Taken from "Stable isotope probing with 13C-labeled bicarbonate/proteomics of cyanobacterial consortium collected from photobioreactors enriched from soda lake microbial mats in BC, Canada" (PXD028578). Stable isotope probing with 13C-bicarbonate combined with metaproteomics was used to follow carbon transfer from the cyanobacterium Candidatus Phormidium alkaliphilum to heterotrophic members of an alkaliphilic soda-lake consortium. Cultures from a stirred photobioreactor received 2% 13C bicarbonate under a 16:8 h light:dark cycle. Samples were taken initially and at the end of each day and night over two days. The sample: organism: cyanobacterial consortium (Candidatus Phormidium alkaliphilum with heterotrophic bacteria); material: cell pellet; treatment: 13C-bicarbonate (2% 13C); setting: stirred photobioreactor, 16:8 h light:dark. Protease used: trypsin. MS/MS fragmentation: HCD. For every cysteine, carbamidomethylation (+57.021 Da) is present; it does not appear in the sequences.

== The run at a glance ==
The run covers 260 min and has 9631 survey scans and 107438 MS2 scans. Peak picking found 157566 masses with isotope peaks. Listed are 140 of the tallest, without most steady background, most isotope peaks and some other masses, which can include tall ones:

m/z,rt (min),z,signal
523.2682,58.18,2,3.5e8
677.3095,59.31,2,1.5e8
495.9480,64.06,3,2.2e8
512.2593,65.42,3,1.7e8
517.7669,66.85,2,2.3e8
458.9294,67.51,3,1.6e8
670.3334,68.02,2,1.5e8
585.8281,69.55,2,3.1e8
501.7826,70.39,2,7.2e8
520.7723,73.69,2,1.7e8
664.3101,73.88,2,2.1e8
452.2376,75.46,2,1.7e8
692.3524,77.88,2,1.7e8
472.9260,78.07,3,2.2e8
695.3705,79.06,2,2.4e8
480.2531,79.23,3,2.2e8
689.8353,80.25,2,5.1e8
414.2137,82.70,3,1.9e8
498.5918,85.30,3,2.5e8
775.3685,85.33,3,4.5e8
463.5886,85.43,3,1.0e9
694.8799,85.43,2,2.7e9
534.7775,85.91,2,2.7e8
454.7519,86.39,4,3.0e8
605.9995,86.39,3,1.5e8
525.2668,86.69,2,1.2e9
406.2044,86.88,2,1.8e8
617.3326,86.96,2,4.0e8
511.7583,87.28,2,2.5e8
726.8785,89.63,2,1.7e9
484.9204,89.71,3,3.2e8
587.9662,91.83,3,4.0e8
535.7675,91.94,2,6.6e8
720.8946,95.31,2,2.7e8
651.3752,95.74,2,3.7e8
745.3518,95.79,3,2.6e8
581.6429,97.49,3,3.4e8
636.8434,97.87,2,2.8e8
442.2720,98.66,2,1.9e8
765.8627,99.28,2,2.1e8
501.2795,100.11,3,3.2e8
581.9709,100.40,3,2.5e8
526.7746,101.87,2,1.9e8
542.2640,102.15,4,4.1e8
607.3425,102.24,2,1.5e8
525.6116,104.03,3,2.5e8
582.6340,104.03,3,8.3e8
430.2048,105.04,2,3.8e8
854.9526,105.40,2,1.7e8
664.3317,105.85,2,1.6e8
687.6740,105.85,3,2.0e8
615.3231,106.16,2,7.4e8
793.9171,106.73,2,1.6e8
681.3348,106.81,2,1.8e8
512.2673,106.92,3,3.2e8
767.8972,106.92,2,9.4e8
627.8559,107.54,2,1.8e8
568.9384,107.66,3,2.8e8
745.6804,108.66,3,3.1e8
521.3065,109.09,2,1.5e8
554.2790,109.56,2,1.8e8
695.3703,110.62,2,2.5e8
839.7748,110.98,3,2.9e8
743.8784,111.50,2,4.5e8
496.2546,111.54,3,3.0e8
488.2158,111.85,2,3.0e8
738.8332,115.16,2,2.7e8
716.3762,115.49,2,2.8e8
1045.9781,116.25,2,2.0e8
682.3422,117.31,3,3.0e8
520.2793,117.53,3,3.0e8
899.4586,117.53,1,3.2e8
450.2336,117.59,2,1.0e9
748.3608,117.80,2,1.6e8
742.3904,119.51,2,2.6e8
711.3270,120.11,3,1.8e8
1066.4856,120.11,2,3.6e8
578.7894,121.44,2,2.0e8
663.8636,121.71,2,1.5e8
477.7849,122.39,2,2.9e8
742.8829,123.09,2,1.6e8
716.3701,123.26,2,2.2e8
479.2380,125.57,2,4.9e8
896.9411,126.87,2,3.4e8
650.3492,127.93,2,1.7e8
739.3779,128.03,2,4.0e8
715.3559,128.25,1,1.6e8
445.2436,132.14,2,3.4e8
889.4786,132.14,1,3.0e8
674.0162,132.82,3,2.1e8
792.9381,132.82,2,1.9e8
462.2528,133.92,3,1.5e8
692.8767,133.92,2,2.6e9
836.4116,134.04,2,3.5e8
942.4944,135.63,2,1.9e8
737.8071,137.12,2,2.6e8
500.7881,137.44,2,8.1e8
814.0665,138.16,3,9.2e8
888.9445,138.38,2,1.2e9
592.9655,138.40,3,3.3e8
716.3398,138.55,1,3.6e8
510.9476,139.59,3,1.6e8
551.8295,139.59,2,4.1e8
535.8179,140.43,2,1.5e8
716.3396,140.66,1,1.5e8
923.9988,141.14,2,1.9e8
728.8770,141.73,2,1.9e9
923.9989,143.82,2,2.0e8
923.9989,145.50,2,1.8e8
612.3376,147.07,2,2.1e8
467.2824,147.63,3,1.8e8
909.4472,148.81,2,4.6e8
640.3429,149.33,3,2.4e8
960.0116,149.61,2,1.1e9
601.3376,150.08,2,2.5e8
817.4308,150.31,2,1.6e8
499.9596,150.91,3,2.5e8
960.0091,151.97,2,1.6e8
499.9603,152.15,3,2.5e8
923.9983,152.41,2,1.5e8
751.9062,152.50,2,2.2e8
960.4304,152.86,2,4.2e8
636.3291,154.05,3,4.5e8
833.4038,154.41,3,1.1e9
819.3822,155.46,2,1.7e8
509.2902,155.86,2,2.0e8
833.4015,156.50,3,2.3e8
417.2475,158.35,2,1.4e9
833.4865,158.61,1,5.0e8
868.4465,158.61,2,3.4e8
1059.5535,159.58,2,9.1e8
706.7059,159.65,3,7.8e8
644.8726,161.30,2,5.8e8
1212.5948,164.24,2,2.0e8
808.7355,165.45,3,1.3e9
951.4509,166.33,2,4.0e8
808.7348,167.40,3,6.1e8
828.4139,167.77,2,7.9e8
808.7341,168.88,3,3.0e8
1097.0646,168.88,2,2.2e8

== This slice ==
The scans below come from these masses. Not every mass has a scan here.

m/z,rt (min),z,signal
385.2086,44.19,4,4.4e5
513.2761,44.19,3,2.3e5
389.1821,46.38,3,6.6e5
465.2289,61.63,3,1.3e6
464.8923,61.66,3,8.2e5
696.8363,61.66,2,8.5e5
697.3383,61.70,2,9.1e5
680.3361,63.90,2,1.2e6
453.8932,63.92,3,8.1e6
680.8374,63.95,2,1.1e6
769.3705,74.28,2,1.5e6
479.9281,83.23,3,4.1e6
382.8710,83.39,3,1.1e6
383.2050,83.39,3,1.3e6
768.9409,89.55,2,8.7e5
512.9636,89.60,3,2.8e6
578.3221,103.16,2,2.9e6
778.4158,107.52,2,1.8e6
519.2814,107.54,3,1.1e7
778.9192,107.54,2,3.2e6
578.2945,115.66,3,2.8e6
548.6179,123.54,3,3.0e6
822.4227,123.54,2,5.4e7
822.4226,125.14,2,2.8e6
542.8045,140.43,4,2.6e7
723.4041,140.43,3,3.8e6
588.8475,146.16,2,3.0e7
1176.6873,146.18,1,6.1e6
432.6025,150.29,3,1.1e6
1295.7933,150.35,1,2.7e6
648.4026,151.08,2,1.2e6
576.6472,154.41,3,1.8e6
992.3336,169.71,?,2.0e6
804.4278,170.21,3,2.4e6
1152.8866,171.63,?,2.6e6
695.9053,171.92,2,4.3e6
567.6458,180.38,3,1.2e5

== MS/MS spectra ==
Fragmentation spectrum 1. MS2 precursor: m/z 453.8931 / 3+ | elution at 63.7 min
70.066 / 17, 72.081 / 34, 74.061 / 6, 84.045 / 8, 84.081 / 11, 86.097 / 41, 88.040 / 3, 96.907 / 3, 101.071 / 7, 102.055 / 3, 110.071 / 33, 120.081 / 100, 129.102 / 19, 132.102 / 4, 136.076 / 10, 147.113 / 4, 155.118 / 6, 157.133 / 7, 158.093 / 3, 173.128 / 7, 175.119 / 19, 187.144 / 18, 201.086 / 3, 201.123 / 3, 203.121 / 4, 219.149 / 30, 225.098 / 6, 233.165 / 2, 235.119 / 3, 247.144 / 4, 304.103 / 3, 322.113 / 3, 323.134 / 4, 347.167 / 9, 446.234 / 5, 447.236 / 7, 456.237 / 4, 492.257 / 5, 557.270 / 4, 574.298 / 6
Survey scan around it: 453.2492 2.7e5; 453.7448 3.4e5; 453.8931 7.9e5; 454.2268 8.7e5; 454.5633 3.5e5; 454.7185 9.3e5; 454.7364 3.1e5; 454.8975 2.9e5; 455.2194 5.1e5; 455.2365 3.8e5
Assignments:
- V immonium, 72.081
- T immonium, 74.061
- Q-NH3 immonium, 84.045
- D immonium, 88.040
- Q immonium, 101.071
- H immonium, 110.071
- F immonium, 120.081
- y1-NH3, 158.093
- int. TV-CO, 173.128
- y1, 175.119
- int. TV, 201.123
- a2, 219.149
- int. SH, 225.098
- b2, 247.144
- y3, 347.167
- y4, 446.234
- y8-H2O 2+, 447.236
- y8 2+, 456.237
- y10 2+, 557.270
- y5, 574.298
Candidate: FVDSHTVQVGDR
Estimated confidence: 0.99
Other contenders: n/a

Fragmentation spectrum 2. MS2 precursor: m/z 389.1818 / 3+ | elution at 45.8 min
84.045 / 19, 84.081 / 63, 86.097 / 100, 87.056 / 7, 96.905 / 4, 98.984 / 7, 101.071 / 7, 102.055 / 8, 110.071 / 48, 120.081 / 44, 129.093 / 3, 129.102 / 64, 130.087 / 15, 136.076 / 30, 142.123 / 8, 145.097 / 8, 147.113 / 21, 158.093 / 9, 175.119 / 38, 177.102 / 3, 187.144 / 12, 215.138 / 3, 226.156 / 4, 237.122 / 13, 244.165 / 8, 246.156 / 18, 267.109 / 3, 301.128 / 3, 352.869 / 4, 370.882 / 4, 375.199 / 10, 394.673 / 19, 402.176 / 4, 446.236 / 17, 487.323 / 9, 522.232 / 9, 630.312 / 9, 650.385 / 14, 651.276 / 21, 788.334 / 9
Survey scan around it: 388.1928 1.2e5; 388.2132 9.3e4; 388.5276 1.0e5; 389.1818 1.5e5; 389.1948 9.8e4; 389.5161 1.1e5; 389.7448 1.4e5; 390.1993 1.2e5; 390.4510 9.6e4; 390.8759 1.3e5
Assignments:
- E-H2O immonium, 84.045
- L/I immonium, 86.097
- E immonium, 102.055
- H immonium, 110.071
- Y immonium, 136.076
- y1-NH3, 158.093
- y1, 175.119
- a2, 187.144
- b2, 215.138
- int. HE, 267.109
- int. YH, 301.128
- y6 2+, 394.673
- int. TYH, 402.176
- y4, 522.232
- y5, 651.276
- y6, 788.334
Candidate: LTYHESMER
Estimated confidence: 0.99
Other contenders: n/a

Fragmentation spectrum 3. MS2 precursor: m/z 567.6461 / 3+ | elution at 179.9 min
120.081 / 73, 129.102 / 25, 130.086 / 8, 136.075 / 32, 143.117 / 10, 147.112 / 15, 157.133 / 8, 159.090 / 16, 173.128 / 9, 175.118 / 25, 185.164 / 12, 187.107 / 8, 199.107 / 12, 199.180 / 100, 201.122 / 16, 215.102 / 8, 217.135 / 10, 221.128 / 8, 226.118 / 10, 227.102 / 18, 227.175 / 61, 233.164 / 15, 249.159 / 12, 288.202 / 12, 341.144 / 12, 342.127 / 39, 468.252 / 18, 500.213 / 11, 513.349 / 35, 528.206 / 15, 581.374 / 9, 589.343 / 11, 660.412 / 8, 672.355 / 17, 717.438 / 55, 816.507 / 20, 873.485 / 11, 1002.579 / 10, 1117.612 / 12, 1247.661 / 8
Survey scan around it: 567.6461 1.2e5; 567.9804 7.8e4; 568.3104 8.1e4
Assignments:
- F immonium, 120.081
- y1-H2O, 129.102
- y1-NH3, 130.086
- y1, 147.112
- W immonium, 159.090
- int. PE-CO, 199.107
- a2, 199.180
- int. PE, 227.102
- b2, 227.175
- int. PED, 342.127
- y4, 513.349
- int. PEDW, 528.206
- y5, 660.412
- y11 2+, 672.355
- y6, 717.438
- y7, 816.507
- y8, 1002.579
- y9, 1117.612
Candidate: LLMPEDWVGFPLRK
Estimated confidence: 0.99
Other contenders: n/a

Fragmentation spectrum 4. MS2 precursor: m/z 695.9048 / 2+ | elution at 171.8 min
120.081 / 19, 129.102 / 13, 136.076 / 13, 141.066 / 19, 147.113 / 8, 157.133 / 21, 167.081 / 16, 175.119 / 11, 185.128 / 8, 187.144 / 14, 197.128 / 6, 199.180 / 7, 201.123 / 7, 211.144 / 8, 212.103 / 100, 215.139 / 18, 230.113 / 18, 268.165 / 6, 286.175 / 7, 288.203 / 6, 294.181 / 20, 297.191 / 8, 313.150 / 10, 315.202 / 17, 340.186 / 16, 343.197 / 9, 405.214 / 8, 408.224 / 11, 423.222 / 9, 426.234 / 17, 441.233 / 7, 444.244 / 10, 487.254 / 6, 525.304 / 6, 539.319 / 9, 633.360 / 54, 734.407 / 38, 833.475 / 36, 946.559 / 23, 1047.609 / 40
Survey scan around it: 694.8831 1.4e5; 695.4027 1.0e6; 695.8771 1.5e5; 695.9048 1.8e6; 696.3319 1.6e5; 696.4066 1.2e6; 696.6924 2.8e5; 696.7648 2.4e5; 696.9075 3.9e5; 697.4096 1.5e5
Assignments:
- F immonium, 120.081
- y1-H2O, 129.102
- b2-H2O, 141.066
- y1, 147.113
- int. AI-CO, 157.133
- int. AI, 185.128
- int. IT-CO, 187.144
- int. IT-H2O, 197.128
- int. VT, 201.123
- int. PL, 211.144
- b3-H2O, 212.103
- int. IT, 215.139
- b3, 230.113
- int. TAI-H2O, 268.165
- int. TAI, 286.175
- y2, 294.181
- a4, 315.202
- int. PLE, 340.186
- b4, 343.197
- y3-H2O, 405.214
- y3, 423.222
- b5-H2O, 426.234
- int. TPLE, 441.233
- b5, 444.244
- int. PLEF, 487.254
- b6-H2O, 539.319
- y5, 633.360
- y6, 734.407
- y7, 833.475
- y8, 946.559
- y9, 1047.609
Candidate: GTAITLVTPLEFK via the M+1 peak
Estimated confidence: 0.99
Other contenders: n/a

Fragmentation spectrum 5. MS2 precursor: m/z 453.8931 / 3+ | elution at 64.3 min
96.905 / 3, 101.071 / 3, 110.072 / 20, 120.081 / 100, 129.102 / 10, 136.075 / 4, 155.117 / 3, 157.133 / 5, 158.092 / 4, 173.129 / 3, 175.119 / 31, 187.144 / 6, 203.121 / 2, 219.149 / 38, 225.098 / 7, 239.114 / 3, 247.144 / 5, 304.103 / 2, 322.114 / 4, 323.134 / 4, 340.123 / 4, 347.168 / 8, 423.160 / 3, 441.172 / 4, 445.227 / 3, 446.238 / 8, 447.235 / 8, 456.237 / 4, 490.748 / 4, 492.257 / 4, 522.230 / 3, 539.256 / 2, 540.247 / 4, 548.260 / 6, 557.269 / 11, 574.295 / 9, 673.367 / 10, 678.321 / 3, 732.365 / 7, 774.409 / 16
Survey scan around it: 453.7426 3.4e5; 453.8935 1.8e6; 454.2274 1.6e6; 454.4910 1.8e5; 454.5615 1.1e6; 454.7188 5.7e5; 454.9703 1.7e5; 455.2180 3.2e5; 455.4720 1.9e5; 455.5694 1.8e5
The same precursor as scan 1. Shared peaks include that scan's b2, y1, y3, y4, y5, y8 2+ and y10 2+.
Assignments:
- Q immonium, 101.071
- H immonium, 110.072
- F immonium, 120.081
- y1-NH3, 158.092
- y1, 175.119
- a2, 219.149
- int. SH, 225.098
- int. HT, 239.114
- b2, 247.144
- int. DSH-H2O, 322.114
- int. DSH, 340.123
- y3, 347.168
- int. DSHT, 441.172
- y4, 446.238
- y8-H2O 2+, 447.235
- y8 2+, 456.237
- y9-H2O 2+, 490.748
- y10-H2O 2+, 548.260
- y10 2+, 557.269
- y5, 574.295
- y6, 673.367
- y7, 774.409
Candidate: FVDSHTVQVGDR
Estimated confidence: 0.99
Other contenders: n/a

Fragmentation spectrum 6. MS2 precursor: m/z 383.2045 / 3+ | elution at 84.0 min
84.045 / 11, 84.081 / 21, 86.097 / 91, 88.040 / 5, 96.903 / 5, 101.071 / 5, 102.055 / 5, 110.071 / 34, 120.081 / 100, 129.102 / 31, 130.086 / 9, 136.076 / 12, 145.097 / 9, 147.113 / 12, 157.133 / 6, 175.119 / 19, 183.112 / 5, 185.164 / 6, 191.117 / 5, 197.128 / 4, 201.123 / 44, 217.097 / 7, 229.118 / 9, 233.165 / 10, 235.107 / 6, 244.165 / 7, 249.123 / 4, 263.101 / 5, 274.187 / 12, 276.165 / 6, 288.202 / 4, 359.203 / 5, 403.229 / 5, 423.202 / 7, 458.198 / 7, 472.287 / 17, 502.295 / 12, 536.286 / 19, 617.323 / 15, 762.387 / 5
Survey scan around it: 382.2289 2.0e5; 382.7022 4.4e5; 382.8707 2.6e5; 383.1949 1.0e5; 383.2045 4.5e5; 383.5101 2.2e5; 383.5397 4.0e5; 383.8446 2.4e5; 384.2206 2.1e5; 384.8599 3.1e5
Assignments: no ion series assigned
Candidate: no reliable match

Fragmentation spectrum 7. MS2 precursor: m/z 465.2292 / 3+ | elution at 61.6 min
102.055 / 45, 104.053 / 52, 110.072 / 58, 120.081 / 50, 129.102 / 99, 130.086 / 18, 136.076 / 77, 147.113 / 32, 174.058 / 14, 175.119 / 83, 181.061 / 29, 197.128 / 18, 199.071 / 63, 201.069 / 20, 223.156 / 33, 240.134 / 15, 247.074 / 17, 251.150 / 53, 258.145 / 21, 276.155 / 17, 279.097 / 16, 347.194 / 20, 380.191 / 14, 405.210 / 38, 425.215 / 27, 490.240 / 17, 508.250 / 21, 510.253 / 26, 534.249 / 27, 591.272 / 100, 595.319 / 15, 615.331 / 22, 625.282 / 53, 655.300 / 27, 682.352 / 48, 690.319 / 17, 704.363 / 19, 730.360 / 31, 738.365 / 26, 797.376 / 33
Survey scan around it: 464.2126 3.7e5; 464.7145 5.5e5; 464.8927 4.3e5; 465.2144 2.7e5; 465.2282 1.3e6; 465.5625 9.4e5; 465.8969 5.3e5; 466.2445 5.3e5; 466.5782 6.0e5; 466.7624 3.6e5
Assignments:
- E immonium, 102.055
- H immonium, 110.072
- y1-H2O, 129.102
- y1-NH3, 130.086
- Y immonium, 136.076
- y1, 147.113
- a2, 223.156
- b2, 251.150
- y2-H2O, 258.145
- y2, 276.155
- y3, 347.194
- b4, 425.215
- b5-H2O, 508.250
- y4, 510.253
- y5, 625.282
- b6, 655.300
- y6, 738.365
Candidate: HISSTEIDYAEK via the M+1 peak
Estimated confidence: 0.99
Other contenders: n/a

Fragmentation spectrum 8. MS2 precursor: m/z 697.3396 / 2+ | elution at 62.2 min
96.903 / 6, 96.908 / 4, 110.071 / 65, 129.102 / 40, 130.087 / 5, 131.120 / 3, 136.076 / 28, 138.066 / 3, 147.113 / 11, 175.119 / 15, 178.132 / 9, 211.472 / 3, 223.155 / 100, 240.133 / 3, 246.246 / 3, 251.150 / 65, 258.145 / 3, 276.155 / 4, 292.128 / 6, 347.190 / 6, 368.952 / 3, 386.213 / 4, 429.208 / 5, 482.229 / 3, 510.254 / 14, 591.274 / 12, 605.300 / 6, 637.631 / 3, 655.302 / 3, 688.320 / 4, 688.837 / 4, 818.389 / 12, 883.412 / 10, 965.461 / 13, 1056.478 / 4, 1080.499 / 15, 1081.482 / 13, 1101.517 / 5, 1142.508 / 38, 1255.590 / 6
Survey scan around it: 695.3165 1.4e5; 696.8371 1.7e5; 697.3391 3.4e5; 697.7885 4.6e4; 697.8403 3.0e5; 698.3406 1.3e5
Assignments:
- H immonium, 110.071
- y1-H2O, 129.102
- y1-NH3, 130.087
- Y immonium, 136.076
- y1, 147.113
- a2, 223.155
- b2, 251.150
- y2-H2O, 258.145
- y2, 276.155
- y3, 347.190
- y4, 510.254
- b6, 655.302
- precursor-NH3 2+, 688.320
- b8, 883.412
- y10, 1142.508
- y11, 1255.590
Candidate: HISSTEIDYAEK via the M+1 peak
Estimated confidence: 0.99
Other contenders: n/a

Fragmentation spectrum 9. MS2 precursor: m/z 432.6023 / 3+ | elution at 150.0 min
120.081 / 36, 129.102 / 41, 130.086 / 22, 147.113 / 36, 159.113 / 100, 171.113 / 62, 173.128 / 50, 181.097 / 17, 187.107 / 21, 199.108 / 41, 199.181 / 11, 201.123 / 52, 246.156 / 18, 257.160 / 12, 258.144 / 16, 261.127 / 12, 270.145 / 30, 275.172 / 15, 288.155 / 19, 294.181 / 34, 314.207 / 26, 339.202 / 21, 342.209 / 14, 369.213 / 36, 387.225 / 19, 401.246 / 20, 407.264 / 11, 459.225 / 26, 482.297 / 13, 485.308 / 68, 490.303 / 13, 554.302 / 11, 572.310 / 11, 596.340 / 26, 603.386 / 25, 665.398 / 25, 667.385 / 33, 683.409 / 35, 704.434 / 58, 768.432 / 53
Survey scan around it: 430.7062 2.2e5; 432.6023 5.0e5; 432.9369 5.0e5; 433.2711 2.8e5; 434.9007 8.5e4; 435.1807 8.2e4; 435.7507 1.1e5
Assignments:
- y1-H2O, 129.102
- y1-NH3, 130.086
- y1, 147.113
- a2, 159.113
- b2, 187.107
- y2-H2O, 257.160
- y2-NH3, 258.144
- b3-H2O, 270.145
- y2, 275.172
- b3, 288.155
- int. TVL, 314.207
- int. PLQ, 339.202
- y6 2+, 342.209
- b4-H2O, 369.213
- b4, 387.225
- b5-H2O, 482.297
- y4, 485.308
- y6-H2O, 665.398
- y6, 683.409
Candidate: SVTVLIPTPLQK
Estimated confidence: 0.99
Other contenders: n/a

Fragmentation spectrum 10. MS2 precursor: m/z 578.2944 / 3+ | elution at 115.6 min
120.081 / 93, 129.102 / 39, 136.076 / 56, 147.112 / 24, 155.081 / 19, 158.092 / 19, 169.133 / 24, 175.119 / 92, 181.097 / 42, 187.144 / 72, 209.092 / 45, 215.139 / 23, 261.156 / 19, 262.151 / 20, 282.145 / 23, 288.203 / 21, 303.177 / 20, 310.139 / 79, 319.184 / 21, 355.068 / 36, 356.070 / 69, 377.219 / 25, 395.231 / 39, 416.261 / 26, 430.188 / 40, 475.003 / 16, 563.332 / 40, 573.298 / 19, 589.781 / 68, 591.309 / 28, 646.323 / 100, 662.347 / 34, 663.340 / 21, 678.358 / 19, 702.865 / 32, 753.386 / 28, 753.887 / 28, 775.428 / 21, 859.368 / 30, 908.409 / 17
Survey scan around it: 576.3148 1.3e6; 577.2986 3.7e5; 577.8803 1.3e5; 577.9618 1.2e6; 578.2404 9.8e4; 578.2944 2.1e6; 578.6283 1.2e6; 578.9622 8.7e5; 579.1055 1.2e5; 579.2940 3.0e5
Assignments:
- F immonium, 120.081
- y1-NH3, 158.092
- y1, 175.119
- int. TL-CO, 187.144
- b2-H2O, 209.092
- int. TL, 215.139
- y2, 303.177
- b3-H2O, 310.139
- y3, 416.261
- y4, 563.332
- y9 2+, 589.781
- y10 2+, 646.323
- y5, 678.358
- y11 2+, 702.865
- y12 2+, 753.386
- y12 2+ isotope, 753.887
- y7, 908.409
Candidate: EPTLLNRDDDFIQR via the M+1 peak
Estimated confidence: 0.99
Other contenders: n/a

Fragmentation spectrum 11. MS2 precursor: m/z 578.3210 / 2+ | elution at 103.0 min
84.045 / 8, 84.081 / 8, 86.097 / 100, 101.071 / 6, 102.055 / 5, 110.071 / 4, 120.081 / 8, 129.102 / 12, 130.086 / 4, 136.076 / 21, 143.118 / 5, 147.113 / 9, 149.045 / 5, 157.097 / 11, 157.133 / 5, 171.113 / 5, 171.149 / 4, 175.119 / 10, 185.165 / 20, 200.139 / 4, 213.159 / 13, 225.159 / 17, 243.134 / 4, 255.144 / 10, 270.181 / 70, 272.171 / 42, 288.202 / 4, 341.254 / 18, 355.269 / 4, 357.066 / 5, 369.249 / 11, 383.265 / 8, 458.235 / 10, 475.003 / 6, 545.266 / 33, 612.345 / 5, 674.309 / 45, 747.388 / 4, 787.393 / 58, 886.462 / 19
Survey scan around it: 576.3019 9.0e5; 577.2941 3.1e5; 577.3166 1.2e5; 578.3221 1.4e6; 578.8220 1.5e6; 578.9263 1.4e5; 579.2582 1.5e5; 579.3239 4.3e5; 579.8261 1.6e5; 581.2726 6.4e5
Assignments:
- E-H2O immonium, 84.045
- L/I immonium, 86.097
- E immonium, 102.055
- a2, 129.102
- int. GL-CO, 143.118
- b2, 157.097
- int. GL, 171.113
- y1, 175.119
- int. LV-CO, 185.165
- int. LV, 213.159
- int. LE, 243.134
- y2-NH3, 255.144
- b3, 270.181
- y2, 272.171
- a4, 341.254
- b4, 369.249
- int. GLVL, 383.265
- y4, 458.235
- y5, 545.266
- y6, 674.309
- y7, 787.393
- y8, 886.462
Candidate: VGLVLESGEPR
Estimated confidence: 0.99
Other contenders: n/a

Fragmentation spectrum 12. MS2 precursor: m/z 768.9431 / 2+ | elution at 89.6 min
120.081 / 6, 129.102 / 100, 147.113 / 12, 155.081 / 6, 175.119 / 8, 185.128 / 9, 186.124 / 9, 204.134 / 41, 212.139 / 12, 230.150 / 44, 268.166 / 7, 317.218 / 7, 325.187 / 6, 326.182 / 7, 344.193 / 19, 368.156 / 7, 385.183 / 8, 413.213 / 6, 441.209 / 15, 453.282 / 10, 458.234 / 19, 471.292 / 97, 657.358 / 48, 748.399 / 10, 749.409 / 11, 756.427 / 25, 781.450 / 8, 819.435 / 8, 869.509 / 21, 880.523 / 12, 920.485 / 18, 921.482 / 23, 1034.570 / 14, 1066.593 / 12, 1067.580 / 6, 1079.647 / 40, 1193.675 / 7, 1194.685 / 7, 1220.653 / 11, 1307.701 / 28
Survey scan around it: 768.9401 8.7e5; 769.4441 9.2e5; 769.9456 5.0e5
Assignments:
- y1-H2O, 129.102
- y1, 147.113
- int. PG, 155.081
- y2-H2O, 186.124
- y2, 204.134
- b2-H2O, 212.139
- b2, 230.150
- int. PGI, 268.166
- y3, 317.218
- int. NPI, 325.187
- b3-H2O, 326.182
- b3, 344.193
- b4-NH3, 441.209
- b4, 458.234
- y5, 471.292
- y7, 657.358
- y8, 756.427
- b7, 781.450
- y9, 869.509
- b8, 880.523
- b10, 1066.593
- y11, 1079.647
- b12, 1220.653
Candidate: TKNNPILVGEPGIGK
Estimated confidence: 0.99
Other contenders: n/a

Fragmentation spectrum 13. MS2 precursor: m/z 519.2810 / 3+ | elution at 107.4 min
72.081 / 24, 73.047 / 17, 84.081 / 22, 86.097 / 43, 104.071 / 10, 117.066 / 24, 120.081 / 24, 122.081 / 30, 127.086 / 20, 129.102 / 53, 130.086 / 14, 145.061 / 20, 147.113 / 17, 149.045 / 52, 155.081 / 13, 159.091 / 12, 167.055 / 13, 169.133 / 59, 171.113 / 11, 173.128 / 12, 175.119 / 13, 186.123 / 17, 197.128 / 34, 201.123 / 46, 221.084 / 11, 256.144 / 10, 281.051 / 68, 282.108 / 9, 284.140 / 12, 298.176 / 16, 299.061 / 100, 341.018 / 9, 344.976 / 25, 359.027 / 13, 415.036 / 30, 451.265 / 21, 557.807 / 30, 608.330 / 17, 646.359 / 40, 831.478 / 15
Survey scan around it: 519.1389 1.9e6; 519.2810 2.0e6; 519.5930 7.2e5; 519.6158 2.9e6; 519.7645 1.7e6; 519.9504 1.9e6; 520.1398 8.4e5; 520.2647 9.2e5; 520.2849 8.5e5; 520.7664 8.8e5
Assignments:
- V immonium, 72.081
- K-NH3 immonium, 84.081
- L/I immonium, 86.097
- a2, 117.066
- y1-H2O, 129.102
- y1-NH3, 130.086
- b2, 145.061
- y1, 147.113
- W immonium, 159.091
- int. PVT, 298.176
- y10 2+, 557.807
- y11 2+, 608.330
- y6, 646.359
- y8, 831.478
Candidate: SGPVTPWGKPTLGMK
Estimated confidence: 0.90
Other contenders: n/a

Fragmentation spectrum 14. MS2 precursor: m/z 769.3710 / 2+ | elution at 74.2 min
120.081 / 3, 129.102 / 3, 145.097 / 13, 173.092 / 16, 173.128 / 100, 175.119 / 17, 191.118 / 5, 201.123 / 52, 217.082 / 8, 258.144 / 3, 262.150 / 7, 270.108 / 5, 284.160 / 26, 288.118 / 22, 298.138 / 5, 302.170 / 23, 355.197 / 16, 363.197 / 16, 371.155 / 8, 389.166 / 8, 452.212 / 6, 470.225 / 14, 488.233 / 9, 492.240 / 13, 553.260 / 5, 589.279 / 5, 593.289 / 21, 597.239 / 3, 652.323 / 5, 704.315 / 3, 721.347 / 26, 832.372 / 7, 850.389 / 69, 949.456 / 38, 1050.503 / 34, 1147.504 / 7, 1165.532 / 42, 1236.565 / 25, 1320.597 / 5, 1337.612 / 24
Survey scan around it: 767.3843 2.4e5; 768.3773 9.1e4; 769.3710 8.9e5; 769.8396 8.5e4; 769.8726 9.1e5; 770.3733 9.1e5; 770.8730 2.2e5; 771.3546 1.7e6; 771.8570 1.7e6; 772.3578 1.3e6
Assignments:
- int. TA-CO, 145.097
- int. TA, 173.092
- a2, 173.128
- y1, 175.119
- b2, 201.123
- int. DT, 217.082
- y2, 262.150
- int. TAD-H2O, 270.108
- b3-H2O, 284.160
- int. TAD, 288.118
- b3, 302.170
- b4-H2O, 355.197
- y3, 363.197
- int. TADT, 389.166
- b5-H2O, 470.225
- b5, 488.233
- y4, 492.240
- b6, 589.279
- y5, 593.289
- y6-NH3, 704.315
- y6, 721.347
- y7-H2O, 832.372
- y7, 850.389
- y8, 949.456
- y9, 1050.503
- y10, 1165.532
- y11, 1236.565
- y12-NH3, 1320.597
- y12, 1337.612
Candidate: SITADTVEQTETSR
Estimated confidence: 0.99
Other contenders: n/a

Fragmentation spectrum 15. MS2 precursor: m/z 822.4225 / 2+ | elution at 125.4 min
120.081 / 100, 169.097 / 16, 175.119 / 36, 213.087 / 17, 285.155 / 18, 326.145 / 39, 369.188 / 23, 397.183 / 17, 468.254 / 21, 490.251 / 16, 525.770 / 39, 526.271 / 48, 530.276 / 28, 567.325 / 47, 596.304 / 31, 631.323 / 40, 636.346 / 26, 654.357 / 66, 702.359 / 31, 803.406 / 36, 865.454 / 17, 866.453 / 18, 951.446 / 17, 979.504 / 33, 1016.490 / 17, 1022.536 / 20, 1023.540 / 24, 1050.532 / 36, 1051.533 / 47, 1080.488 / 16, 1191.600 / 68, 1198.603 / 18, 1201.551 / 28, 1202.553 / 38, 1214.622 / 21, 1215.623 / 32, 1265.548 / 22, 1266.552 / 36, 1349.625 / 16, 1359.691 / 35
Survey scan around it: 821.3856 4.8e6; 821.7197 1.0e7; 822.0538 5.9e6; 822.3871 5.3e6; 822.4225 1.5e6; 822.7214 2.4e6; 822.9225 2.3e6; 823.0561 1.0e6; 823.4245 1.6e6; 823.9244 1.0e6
Assignments:
- F immonium, 120.081
- y1, 175.119
- b3, 285.155
- y11 2+, 596.304
- y11, 1191.600
- y13, 1359.691
Candidate: VGQPAPDFTATAVVDR
Estimated confidence: 0.90
Other contenders: n/a

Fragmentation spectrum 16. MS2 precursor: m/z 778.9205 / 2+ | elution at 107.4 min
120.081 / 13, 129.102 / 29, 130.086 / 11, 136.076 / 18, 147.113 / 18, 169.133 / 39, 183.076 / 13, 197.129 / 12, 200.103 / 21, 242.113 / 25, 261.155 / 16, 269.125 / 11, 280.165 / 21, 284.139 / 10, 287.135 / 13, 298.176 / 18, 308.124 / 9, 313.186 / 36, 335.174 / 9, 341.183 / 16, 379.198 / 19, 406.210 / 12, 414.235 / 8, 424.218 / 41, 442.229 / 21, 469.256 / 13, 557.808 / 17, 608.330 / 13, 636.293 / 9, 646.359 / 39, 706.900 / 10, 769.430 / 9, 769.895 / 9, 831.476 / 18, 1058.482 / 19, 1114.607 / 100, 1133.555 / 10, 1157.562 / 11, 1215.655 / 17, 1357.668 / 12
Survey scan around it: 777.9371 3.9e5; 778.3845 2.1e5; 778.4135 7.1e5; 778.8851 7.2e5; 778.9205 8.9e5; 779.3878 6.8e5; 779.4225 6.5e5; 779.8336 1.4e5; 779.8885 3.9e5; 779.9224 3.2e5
Assignments:
- y1-H2O, 129.102
- y1-NH3, 130.086
- y1, 147.113
- int. PV-CO, 169.133
- int. PV, 197.129
- b3, 242.113
- int. PVT-H2O, 280.165
- int. PW, 284.139
- int. PVT, 298.176
- a4, 313.186
- y3, 335.174
- b4, 341.183
- a5, 414.235
- b5-H2O, 424.218
- b5, 442.229
- int. PWGK, 469.256
- y10 2+, 557.808
- y11 2+, 608.330
- y6, 646.359
- y8, 831.476
- y10, 1114.607
- y11, 1215.655
Candidate: SGPVTPWGKPTLGMK via the M+1 peak
Estimated confidence: 0.99
Other contenders: n/a

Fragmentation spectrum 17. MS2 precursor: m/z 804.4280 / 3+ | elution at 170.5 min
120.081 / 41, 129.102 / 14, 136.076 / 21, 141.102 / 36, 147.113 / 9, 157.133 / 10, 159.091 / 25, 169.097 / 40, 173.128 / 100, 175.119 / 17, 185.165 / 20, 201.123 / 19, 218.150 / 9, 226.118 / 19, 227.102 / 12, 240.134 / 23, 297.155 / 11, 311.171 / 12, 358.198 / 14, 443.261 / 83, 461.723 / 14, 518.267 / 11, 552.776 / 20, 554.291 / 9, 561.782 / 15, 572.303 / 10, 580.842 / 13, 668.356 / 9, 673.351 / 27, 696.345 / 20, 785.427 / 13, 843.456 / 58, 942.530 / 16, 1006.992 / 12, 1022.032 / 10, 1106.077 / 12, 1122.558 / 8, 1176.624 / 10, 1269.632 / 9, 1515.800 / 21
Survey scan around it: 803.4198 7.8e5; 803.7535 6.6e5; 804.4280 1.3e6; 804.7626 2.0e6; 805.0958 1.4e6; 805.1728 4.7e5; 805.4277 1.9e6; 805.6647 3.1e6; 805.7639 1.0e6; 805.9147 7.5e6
Assignments:
- F immonium, 120.081
- y1-H2O, 129.102
- int. PA-CO, 141.102
- y1, 147.113
- int. PA, 169.097
- a2, 173.128
- b2, 201.123
- y2, 218.150
- int. PQ, 226.118
- int. PE, 227.102
- int. PAA, 240.134
- int. PQA, 297.155
- int. PAAA, 311.171
- y4, 443.261
- b11-H2O 2+, 552.776
- y5-H2O, 554.291
- b11 2+, 561.782
- y5, 572.303
- y6, 673.351
- y8, 843.456
- y9, 942.530
- y19 2+, 1022.032
- y21 2+, 1106.077
- b11, 1122.558
- y11, 1176.624
- y14, 1515.800
Candidate: SIPAAAFTHPEISFVGLTEPQAK
Estimated confidence: 0.99
Other contenders: n/a

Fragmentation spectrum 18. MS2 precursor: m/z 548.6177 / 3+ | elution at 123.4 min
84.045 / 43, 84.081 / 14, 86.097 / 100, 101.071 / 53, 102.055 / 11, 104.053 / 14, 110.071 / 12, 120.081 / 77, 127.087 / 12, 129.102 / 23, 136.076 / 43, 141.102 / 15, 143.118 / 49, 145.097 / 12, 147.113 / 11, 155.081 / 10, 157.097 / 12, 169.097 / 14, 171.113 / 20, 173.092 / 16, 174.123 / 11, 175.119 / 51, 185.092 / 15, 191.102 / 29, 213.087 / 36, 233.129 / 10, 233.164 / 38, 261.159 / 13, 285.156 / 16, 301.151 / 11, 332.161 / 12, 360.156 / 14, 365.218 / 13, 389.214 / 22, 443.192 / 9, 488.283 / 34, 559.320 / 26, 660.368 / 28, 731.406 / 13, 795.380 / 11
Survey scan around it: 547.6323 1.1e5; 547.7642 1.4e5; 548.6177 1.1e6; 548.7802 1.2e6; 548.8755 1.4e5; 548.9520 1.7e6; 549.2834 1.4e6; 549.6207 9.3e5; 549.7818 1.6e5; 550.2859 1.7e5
Assignments:
- Q-NH3 immonium, 84.045
- Q immonium, 101.071
- F immonium, 120.081
- a2, 129.102
- b2, 157.097
- y1, 175.119
- b3, 285.156
- int. PDF, 360.156
- y3, 389.214
- y4, 488.283
- y5, 559.320
- y6, 660.368
- y7, 731.406
Candidate: VGQPAPDFTATAVVDR
Estimated confidence: 0.99
Other contenders: n/a

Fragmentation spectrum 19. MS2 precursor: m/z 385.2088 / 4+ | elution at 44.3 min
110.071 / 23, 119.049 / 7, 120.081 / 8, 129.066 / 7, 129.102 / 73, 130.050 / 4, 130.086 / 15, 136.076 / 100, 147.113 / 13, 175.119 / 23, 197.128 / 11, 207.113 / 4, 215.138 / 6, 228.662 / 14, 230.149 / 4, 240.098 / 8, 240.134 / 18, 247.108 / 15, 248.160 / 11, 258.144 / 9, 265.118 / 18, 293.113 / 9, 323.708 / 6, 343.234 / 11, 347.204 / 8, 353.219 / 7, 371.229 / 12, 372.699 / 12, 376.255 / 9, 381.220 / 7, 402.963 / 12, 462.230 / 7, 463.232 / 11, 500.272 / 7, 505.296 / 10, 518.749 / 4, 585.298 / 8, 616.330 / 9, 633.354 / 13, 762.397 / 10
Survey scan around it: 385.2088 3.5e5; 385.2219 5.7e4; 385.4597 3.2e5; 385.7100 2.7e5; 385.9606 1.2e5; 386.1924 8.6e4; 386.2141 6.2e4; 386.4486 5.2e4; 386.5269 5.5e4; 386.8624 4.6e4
Assignments:
- y1-H2O, 129.102
- y1-NH3, 130.086
- Y immonium, 136.076
- y1, 147.113
- y2-H2O, 230.149
- int. KE-H2O, 240.134
- y2, 248.160
- int. KE, 258.144
- int. EY-CO, 265.118
- int. EY, 293.113
- a3, 343.234
- b3-H2O, 353.219
- b3, 371.229
- y6-H2O 2+, 372.699
- y3, 376.255
- y7 2+, 463.232
- int. KEIE, 500.272
- y4, 505.296
- y8-H2O 2+, 518.749
- y5-NH3, 616.330
- y5, 633.354
- y6, 762.397
Candidate: LKEIEYEQEKTK
Estimated confidence: 0.99
Other contenders: n/a

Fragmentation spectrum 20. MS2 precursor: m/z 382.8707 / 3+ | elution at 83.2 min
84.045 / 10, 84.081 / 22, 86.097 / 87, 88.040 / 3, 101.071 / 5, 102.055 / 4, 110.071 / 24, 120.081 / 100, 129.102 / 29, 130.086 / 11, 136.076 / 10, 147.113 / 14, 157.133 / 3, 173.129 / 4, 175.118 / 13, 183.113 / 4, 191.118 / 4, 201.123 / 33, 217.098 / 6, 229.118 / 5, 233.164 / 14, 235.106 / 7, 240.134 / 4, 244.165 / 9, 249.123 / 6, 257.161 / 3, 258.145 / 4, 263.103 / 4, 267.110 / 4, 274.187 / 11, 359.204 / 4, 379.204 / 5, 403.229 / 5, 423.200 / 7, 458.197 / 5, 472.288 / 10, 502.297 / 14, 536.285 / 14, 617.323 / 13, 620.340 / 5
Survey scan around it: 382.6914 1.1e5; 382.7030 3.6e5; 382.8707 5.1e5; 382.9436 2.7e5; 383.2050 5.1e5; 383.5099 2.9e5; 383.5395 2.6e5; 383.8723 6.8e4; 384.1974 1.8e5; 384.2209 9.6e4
Assignments:
- E-H2O immonium, 84.045
- K-NH3 immonium, 84.081
- L/I immonium, 86.097
- Q immonium, 101.071
- E immonium, 102.055
- H immonium, 110.071
- F immonium, 120.081
- y1-H2O, 129.102
- y1-NH3, 130.086
- y1, 147.113
- a2, 233.164
- y2-H2O, 257.161
- y2-NH3, 258.145
- int. EH, 267.110
- y6 2+, 379.204
- y5, 620.340
Candidate: LFEHTMLQK
Estimated confidence: 0.90
Other contenders: n/a

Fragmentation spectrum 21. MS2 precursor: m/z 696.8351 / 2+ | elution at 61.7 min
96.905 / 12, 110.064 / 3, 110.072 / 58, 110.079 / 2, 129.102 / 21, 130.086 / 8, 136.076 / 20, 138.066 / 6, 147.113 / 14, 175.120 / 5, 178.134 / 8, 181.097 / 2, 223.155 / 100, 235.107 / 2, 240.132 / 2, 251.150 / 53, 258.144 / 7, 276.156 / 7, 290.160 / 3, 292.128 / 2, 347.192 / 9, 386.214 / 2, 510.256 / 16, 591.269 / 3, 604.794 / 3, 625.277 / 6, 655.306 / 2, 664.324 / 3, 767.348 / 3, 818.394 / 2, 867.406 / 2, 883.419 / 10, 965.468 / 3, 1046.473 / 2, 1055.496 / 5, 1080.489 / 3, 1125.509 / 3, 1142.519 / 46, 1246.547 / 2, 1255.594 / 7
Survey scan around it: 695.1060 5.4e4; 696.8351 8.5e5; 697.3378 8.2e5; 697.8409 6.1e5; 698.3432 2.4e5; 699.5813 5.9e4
Assignments:
- H immonium, 110.072
- y1-H2O, 129.102
- y1-NH3, 130.086
- Y immonium, 136.076
- y1, 147.113
- a2, 223.155
- int. YA, 235.107
- b2, 251.150
- y2-H2O, 258.144
- y2, 276.156
- y3, 347.192
- y4, 510.256
- y5, 625.277
- b6, 655.306
- y7, 867.406
- b8, 883.419
- b9, 1046.473
- y9, 1055.496
- y10-NH3, 1125.509
- y10, 1142.519
- b11, 1246.547
- y11, 1255.594
Candidate: HISSTEIDYAEK
Estimated confidence: 0.99
Other contenders: n/a

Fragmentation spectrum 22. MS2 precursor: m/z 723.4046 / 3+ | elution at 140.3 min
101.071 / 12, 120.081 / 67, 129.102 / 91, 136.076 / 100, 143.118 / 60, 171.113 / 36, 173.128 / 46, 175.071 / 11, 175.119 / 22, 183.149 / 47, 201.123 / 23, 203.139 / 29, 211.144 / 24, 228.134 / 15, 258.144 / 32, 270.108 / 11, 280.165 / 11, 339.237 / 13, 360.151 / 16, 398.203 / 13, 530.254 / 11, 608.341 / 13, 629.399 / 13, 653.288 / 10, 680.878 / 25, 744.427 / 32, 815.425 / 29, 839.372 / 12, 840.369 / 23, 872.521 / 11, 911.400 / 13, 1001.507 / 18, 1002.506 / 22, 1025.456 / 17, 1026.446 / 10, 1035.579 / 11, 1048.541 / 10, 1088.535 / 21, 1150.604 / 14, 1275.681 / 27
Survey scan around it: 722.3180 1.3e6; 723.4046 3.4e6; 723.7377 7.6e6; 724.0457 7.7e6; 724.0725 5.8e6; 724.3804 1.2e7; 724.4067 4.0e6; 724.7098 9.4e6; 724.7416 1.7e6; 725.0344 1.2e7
Assignments:
- Y immonium, 136.076
- a2, 173.128
- y1, 175.119
- b2, 201.123
- int. PGD, 270.108
- b3-H2O, 280.165
- int. PIK, 339.237
- int. KPGD, 398.203
- int. PIKPGD, 608.341
- y5, 629.399
- y11 2+, 680.878
- y6, 744.427
- y14 2+, 815.425
- y7, 872.521
- y8, 1035.579
- y9, 1150.604
Candidate: ISPIKPGDPIDYKDVELLR
Estimated confidence: 0.99
Other contenders: n/a

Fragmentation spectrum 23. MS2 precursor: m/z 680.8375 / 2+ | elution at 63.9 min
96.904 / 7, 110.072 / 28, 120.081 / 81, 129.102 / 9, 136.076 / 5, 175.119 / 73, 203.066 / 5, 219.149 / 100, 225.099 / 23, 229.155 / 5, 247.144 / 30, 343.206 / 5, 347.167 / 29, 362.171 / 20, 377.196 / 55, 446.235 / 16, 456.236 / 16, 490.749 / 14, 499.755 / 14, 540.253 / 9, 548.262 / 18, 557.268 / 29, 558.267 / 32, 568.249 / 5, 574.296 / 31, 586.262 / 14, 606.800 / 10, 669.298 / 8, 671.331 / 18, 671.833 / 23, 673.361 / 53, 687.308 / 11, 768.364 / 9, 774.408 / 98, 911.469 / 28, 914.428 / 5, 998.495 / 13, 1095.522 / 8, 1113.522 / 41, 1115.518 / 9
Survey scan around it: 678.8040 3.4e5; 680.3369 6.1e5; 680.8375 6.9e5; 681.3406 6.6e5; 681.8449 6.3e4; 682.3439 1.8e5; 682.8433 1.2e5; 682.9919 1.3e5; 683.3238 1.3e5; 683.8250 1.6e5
Assignments:
- H immonium, 110.072
- F immonium, 120.081
- y1, 175.119
- int. DS, 203.066
- a2, 219.149
- int. SH, 225.099
- b2, 247.144
- y3, 347.167
- b3, 362.171
- y4, 446.235
- y8 2+, 456.236
- y9-H2O 2+, 490.749
- y9 2+, 499.755
- y10-H2O 2+, 548.262
- y10 2+, 557.268
- a5, 558.267
- b5-H2O, 568.249
- y5, 574.296
- b5, 586.262
- y11 2+, 606.800
- b6-H2O, 669.298
- precursor-H2O 2+, 671.331
- precursor-H2O 2+ isotope, 671.833
- y6, 673.361
- b6, 687.308
- b7-H2O, 768.364
- y7, 774.408
- y8, 911.469
- b8, 914.428
- y9, 998.495
- y10-H2O, 1095.522
- y10, 1113.522
Candidate: FVDSHTVQVGDR via the M+1 peak
Estimated confidence: 0.99
Other contenders: n/a

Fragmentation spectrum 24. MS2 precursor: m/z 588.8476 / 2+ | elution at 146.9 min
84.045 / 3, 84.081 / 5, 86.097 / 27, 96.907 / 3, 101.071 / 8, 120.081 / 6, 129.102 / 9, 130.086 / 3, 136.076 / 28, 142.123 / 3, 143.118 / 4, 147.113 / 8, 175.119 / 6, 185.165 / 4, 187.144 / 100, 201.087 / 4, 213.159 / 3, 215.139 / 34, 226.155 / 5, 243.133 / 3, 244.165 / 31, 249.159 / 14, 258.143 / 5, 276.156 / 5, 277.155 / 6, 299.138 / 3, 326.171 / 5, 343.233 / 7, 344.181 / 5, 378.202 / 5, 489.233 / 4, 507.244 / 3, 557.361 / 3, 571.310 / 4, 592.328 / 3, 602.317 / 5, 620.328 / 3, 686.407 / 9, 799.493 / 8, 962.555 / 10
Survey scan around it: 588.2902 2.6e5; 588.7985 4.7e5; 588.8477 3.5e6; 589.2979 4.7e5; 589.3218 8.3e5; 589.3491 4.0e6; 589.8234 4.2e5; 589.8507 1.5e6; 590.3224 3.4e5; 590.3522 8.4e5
Assignments:
- E-H2O immonium, 84.045
- K-NH3 immonium, 84.081
- L/I immonium, 86.097
- y1-H2O, 129.102
- y1-NH3, 130.086
- Y immonium, 136.076
- y1, 147.113
- int. IV-CO, 185.165
- a2, 187.144
- int. IV, 213.159
- b2, 215.139
- y2-H2O, 226.155
- int. LE, 243.133
- y2, 244.165
- int. LY-CO, 249.159
- int. LY, 277.155
- int. LET-H2O, 326.171
- y3, 343.233
- int. LET, 344.181
- b3, 378.202
- int. YLET, 507.244
- y5, 557.361
- b5-H2O, 602.317
- b5, 620.328
- y6, 686.407
- y7, 799.493
- y8, 962.555
Candidate: TLYLETIVPK
Estimated confidence: 0.99
Other contenders: n/a

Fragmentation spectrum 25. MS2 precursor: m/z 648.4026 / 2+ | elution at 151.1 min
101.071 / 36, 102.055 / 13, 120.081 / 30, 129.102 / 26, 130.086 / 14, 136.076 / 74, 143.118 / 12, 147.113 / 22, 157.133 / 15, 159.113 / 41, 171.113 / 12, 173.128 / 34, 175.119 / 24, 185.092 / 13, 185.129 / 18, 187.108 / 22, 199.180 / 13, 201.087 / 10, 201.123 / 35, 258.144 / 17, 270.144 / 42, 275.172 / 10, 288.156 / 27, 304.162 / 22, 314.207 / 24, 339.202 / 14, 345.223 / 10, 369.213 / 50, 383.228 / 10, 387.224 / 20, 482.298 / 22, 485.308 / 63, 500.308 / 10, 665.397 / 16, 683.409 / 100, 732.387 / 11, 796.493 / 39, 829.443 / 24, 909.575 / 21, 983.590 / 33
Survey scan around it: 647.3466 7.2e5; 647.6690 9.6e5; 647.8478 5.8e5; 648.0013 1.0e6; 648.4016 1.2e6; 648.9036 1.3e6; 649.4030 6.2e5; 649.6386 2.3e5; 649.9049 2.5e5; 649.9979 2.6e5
Same neutral mass as scan 9, at another charge. The peaks in common include that scan's b2, b3, b4, y1, y2, y4 and y6.
Assignments:
- Q immonium, 101.071
- y1-H2O, 129.102
- y1-NH3, 130.086
- y1, 147.113
- a2, 159.113
- int. VT-CO, 173.128
- b2, 187.108
- int. VT, 201.123
- y2-NH3, 258.144
- b3-H2O, 270.144
- y2, 275.172
- b3, 288.156
- int. TVL, 314.207
- int. PLQ, 339.202
- b4-H2O, 369.213
- b4, 387.224
- b5-H2O, 482.298
- y4, 485.308
- b5, 500.308
- y6-H2O, 665.397
- y6, 683.409
- y7, 796.493
- y8, 909.575
Candidate: SVTVLIPTPLQK
Estimated confidence: 0.99
Other contenders: n/a

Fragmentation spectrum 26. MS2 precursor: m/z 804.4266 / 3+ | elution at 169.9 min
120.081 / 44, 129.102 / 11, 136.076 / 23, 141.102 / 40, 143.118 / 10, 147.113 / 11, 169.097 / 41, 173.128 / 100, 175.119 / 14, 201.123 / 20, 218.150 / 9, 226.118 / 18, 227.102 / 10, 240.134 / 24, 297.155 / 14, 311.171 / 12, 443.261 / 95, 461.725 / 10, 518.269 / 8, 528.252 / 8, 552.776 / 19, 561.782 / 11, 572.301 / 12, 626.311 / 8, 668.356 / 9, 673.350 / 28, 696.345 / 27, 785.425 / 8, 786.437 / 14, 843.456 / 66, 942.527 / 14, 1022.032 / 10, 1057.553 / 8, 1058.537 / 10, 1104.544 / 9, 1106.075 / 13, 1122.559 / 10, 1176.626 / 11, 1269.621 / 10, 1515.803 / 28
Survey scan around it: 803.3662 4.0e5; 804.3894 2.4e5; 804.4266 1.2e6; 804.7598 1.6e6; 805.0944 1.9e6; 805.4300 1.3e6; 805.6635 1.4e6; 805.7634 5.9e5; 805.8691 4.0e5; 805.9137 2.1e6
The same precursor as scan 17. Shared peaks include that scan's y5, y6, y8, y9, y11, y14, y19 2+ and y21 2+.
Assignments:
- F immonium, 120.081
- y1-H2O, 129.102
- int. PA-CO, 141.102
- y1, 147.113
- int. PA, 169.097
- a2, 173.128
- b2, 201.123
- y2, 218.150
- int. PQ, 226.118
- int. PE, 227.102
- int. PAA, 240.134
- int. PQA, 297.155
- int. PAAA, 311.171
- y4, 443.261
- b11-H2O 2+, 552.776
- b11 2+, 561.782
- y5, 572.301
- y6, 673.350
- y7, 786.437
- y8, 843.456
- y9, 942.527
- y19 2+, 1022.032
- y20 2+, 1057.553
- b11-H2O, 1104.544
- y21 2+, 1106.075
- b11, 1122.559
- y11, 1176.626
- y14, 1515.803
Candidate: SIPAAAFTHPEISFVGLTEPQAK
Estimated confidence: 0.99
Other contenders: n/a

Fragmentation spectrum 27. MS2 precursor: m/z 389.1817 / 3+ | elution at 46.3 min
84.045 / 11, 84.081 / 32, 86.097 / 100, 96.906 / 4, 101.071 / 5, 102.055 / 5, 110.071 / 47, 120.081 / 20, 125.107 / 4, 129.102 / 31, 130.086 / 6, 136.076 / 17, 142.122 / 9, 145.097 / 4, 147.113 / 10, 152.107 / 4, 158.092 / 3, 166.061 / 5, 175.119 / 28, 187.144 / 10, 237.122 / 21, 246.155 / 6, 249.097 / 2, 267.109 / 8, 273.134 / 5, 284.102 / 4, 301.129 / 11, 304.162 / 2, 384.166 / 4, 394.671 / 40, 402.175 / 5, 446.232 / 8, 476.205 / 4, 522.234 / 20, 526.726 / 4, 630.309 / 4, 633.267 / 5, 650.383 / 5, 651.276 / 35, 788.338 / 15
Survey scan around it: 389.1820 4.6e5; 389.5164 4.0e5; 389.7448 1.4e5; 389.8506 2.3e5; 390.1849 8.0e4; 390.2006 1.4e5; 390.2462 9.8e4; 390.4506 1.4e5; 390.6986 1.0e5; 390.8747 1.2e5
Same precursor as scan 2. The peaks in common include scan 2's y1, y4, y5, y6 and y6 2+.
Assignments:
- E-H2O immonium, 84.045
- L/I immonium, 86.097
- E immonium, 102.055
- H immonium, 110.071
- Y immonium, 136.076
- y1-NH3, 158.092
- y1, 175.119
- a2, 187.144
- int. HE-H2O, 249.097
- int. HE, 267.109
- int. YH-CO, 273.134
- int. YH, 301.129
- y2, 304.162
- int. TYH-H2O, 384.166
- y6 2+, 394.671
- int. TYH, 402.175
- y7 2+, 476.205
- y4, 522.234
- y8 2+, 526.726
- y5-H2O, 633.267
- y5, 651.276
- y6, 788.338
Candidate: LTYHESMER
Estimated confidence: 0.99
Other contenders: n/a

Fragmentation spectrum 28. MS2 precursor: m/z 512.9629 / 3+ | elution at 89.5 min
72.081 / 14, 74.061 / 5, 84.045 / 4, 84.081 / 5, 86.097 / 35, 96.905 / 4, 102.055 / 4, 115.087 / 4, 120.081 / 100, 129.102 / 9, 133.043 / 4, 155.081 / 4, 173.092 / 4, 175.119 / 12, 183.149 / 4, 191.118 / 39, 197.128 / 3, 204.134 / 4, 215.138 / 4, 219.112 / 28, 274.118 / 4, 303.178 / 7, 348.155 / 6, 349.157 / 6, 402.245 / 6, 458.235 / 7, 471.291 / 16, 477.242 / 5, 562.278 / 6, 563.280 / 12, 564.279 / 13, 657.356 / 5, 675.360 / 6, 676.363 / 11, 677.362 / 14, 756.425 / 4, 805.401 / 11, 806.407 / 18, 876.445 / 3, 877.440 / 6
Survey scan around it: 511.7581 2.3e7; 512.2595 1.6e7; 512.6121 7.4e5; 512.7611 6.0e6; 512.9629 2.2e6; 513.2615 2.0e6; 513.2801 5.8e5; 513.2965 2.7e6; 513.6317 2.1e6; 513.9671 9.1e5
The same neutral mass as scan 12, at another charge and at about the same time. Shared peaks include scan 12's b4, y2, y5, y7 and y8.
Assignments:
- V immonium, 72.081
- y1 2+, 74.061
- E-H2O immonium, 84.045
- K-NH3 immonium, 84.081
- L/I immonium, 86.097
- E immonium, 102.055
- y1-H2O, 129.102
- y2, 204.134
- b4, 458.235
- y5, 471.291
- y7, 657.356
- y8, 756.425
Candidate: TKNNPILVGEPGIGK
Estimated confidence: 0.90
Other contenders: n/a
Likely co-fragmented peptide: FAELCVQR (2+, m/z 511.76): y1 175.119, b2 219.112, y2 303.178, b3 348.155, y3 402.245, y4 562.278, y5 675.360

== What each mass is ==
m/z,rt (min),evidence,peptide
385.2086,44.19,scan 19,LKEIEYEQEKTK
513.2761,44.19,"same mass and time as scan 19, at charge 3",LKEIEYEQEKTK
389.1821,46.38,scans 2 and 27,LTYHESMER
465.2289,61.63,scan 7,HISSTEIDYAEK via the M+1 peak
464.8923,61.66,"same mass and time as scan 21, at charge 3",HISSTEIDYAEK
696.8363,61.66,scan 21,HISSTEIDYAEK
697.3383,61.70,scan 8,HISSTEIDYAEK via the M+1 peak
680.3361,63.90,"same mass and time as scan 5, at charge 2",FVDSHTVQVGDR
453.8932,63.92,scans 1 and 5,FVDSHTVQVGDR
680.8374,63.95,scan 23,FVDSHTVQVGDR via the M+1 peak
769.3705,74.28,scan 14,SITADTVEQTETSR
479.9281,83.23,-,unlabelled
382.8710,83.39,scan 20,LFEHTMLQK
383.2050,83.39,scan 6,unlabelled
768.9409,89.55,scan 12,TKNNPILVGEPGIGK
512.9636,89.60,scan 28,TKNNPILVGEPGIGK
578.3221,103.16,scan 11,VGLVLESGEPR
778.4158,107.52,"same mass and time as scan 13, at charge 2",SGPVTPWGKPTLGMK
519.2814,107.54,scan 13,SGPVTPWGKPTLGMK
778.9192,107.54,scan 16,SGPVTPWGKPTLGMK via the M+1 peak
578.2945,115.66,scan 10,EPTLLNRDDDFIQR via the M+1 peak
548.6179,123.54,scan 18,VGQPAPDFTATAVVDR
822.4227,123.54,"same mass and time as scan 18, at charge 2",VGQPAPDFTATAVVDR
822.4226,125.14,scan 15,VGQPAPDFTATAVVDR
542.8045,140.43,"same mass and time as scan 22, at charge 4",ISPIKPGDPIDYKDVELLR
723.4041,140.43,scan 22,ISPIKPGDPIDYKDVELLR
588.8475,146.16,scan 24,TLYLETIVPK
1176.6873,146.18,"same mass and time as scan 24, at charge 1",TLYLETIVPK
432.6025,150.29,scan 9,SVTVLIPTPLQK
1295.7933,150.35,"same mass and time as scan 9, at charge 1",SVTVLIPTPLQK
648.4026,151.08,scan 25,SVTVLIPTPLQK
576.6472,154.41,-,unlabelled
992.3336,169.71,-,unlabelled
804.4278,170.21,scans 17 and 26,SIPAAAFTHPEISFVGLTEPQAK
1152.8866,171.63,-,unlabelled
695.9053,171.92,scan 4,GTAITLVTPLEFK via the M+1 peak
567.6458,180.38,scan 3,LLMPEDWVGFPLRK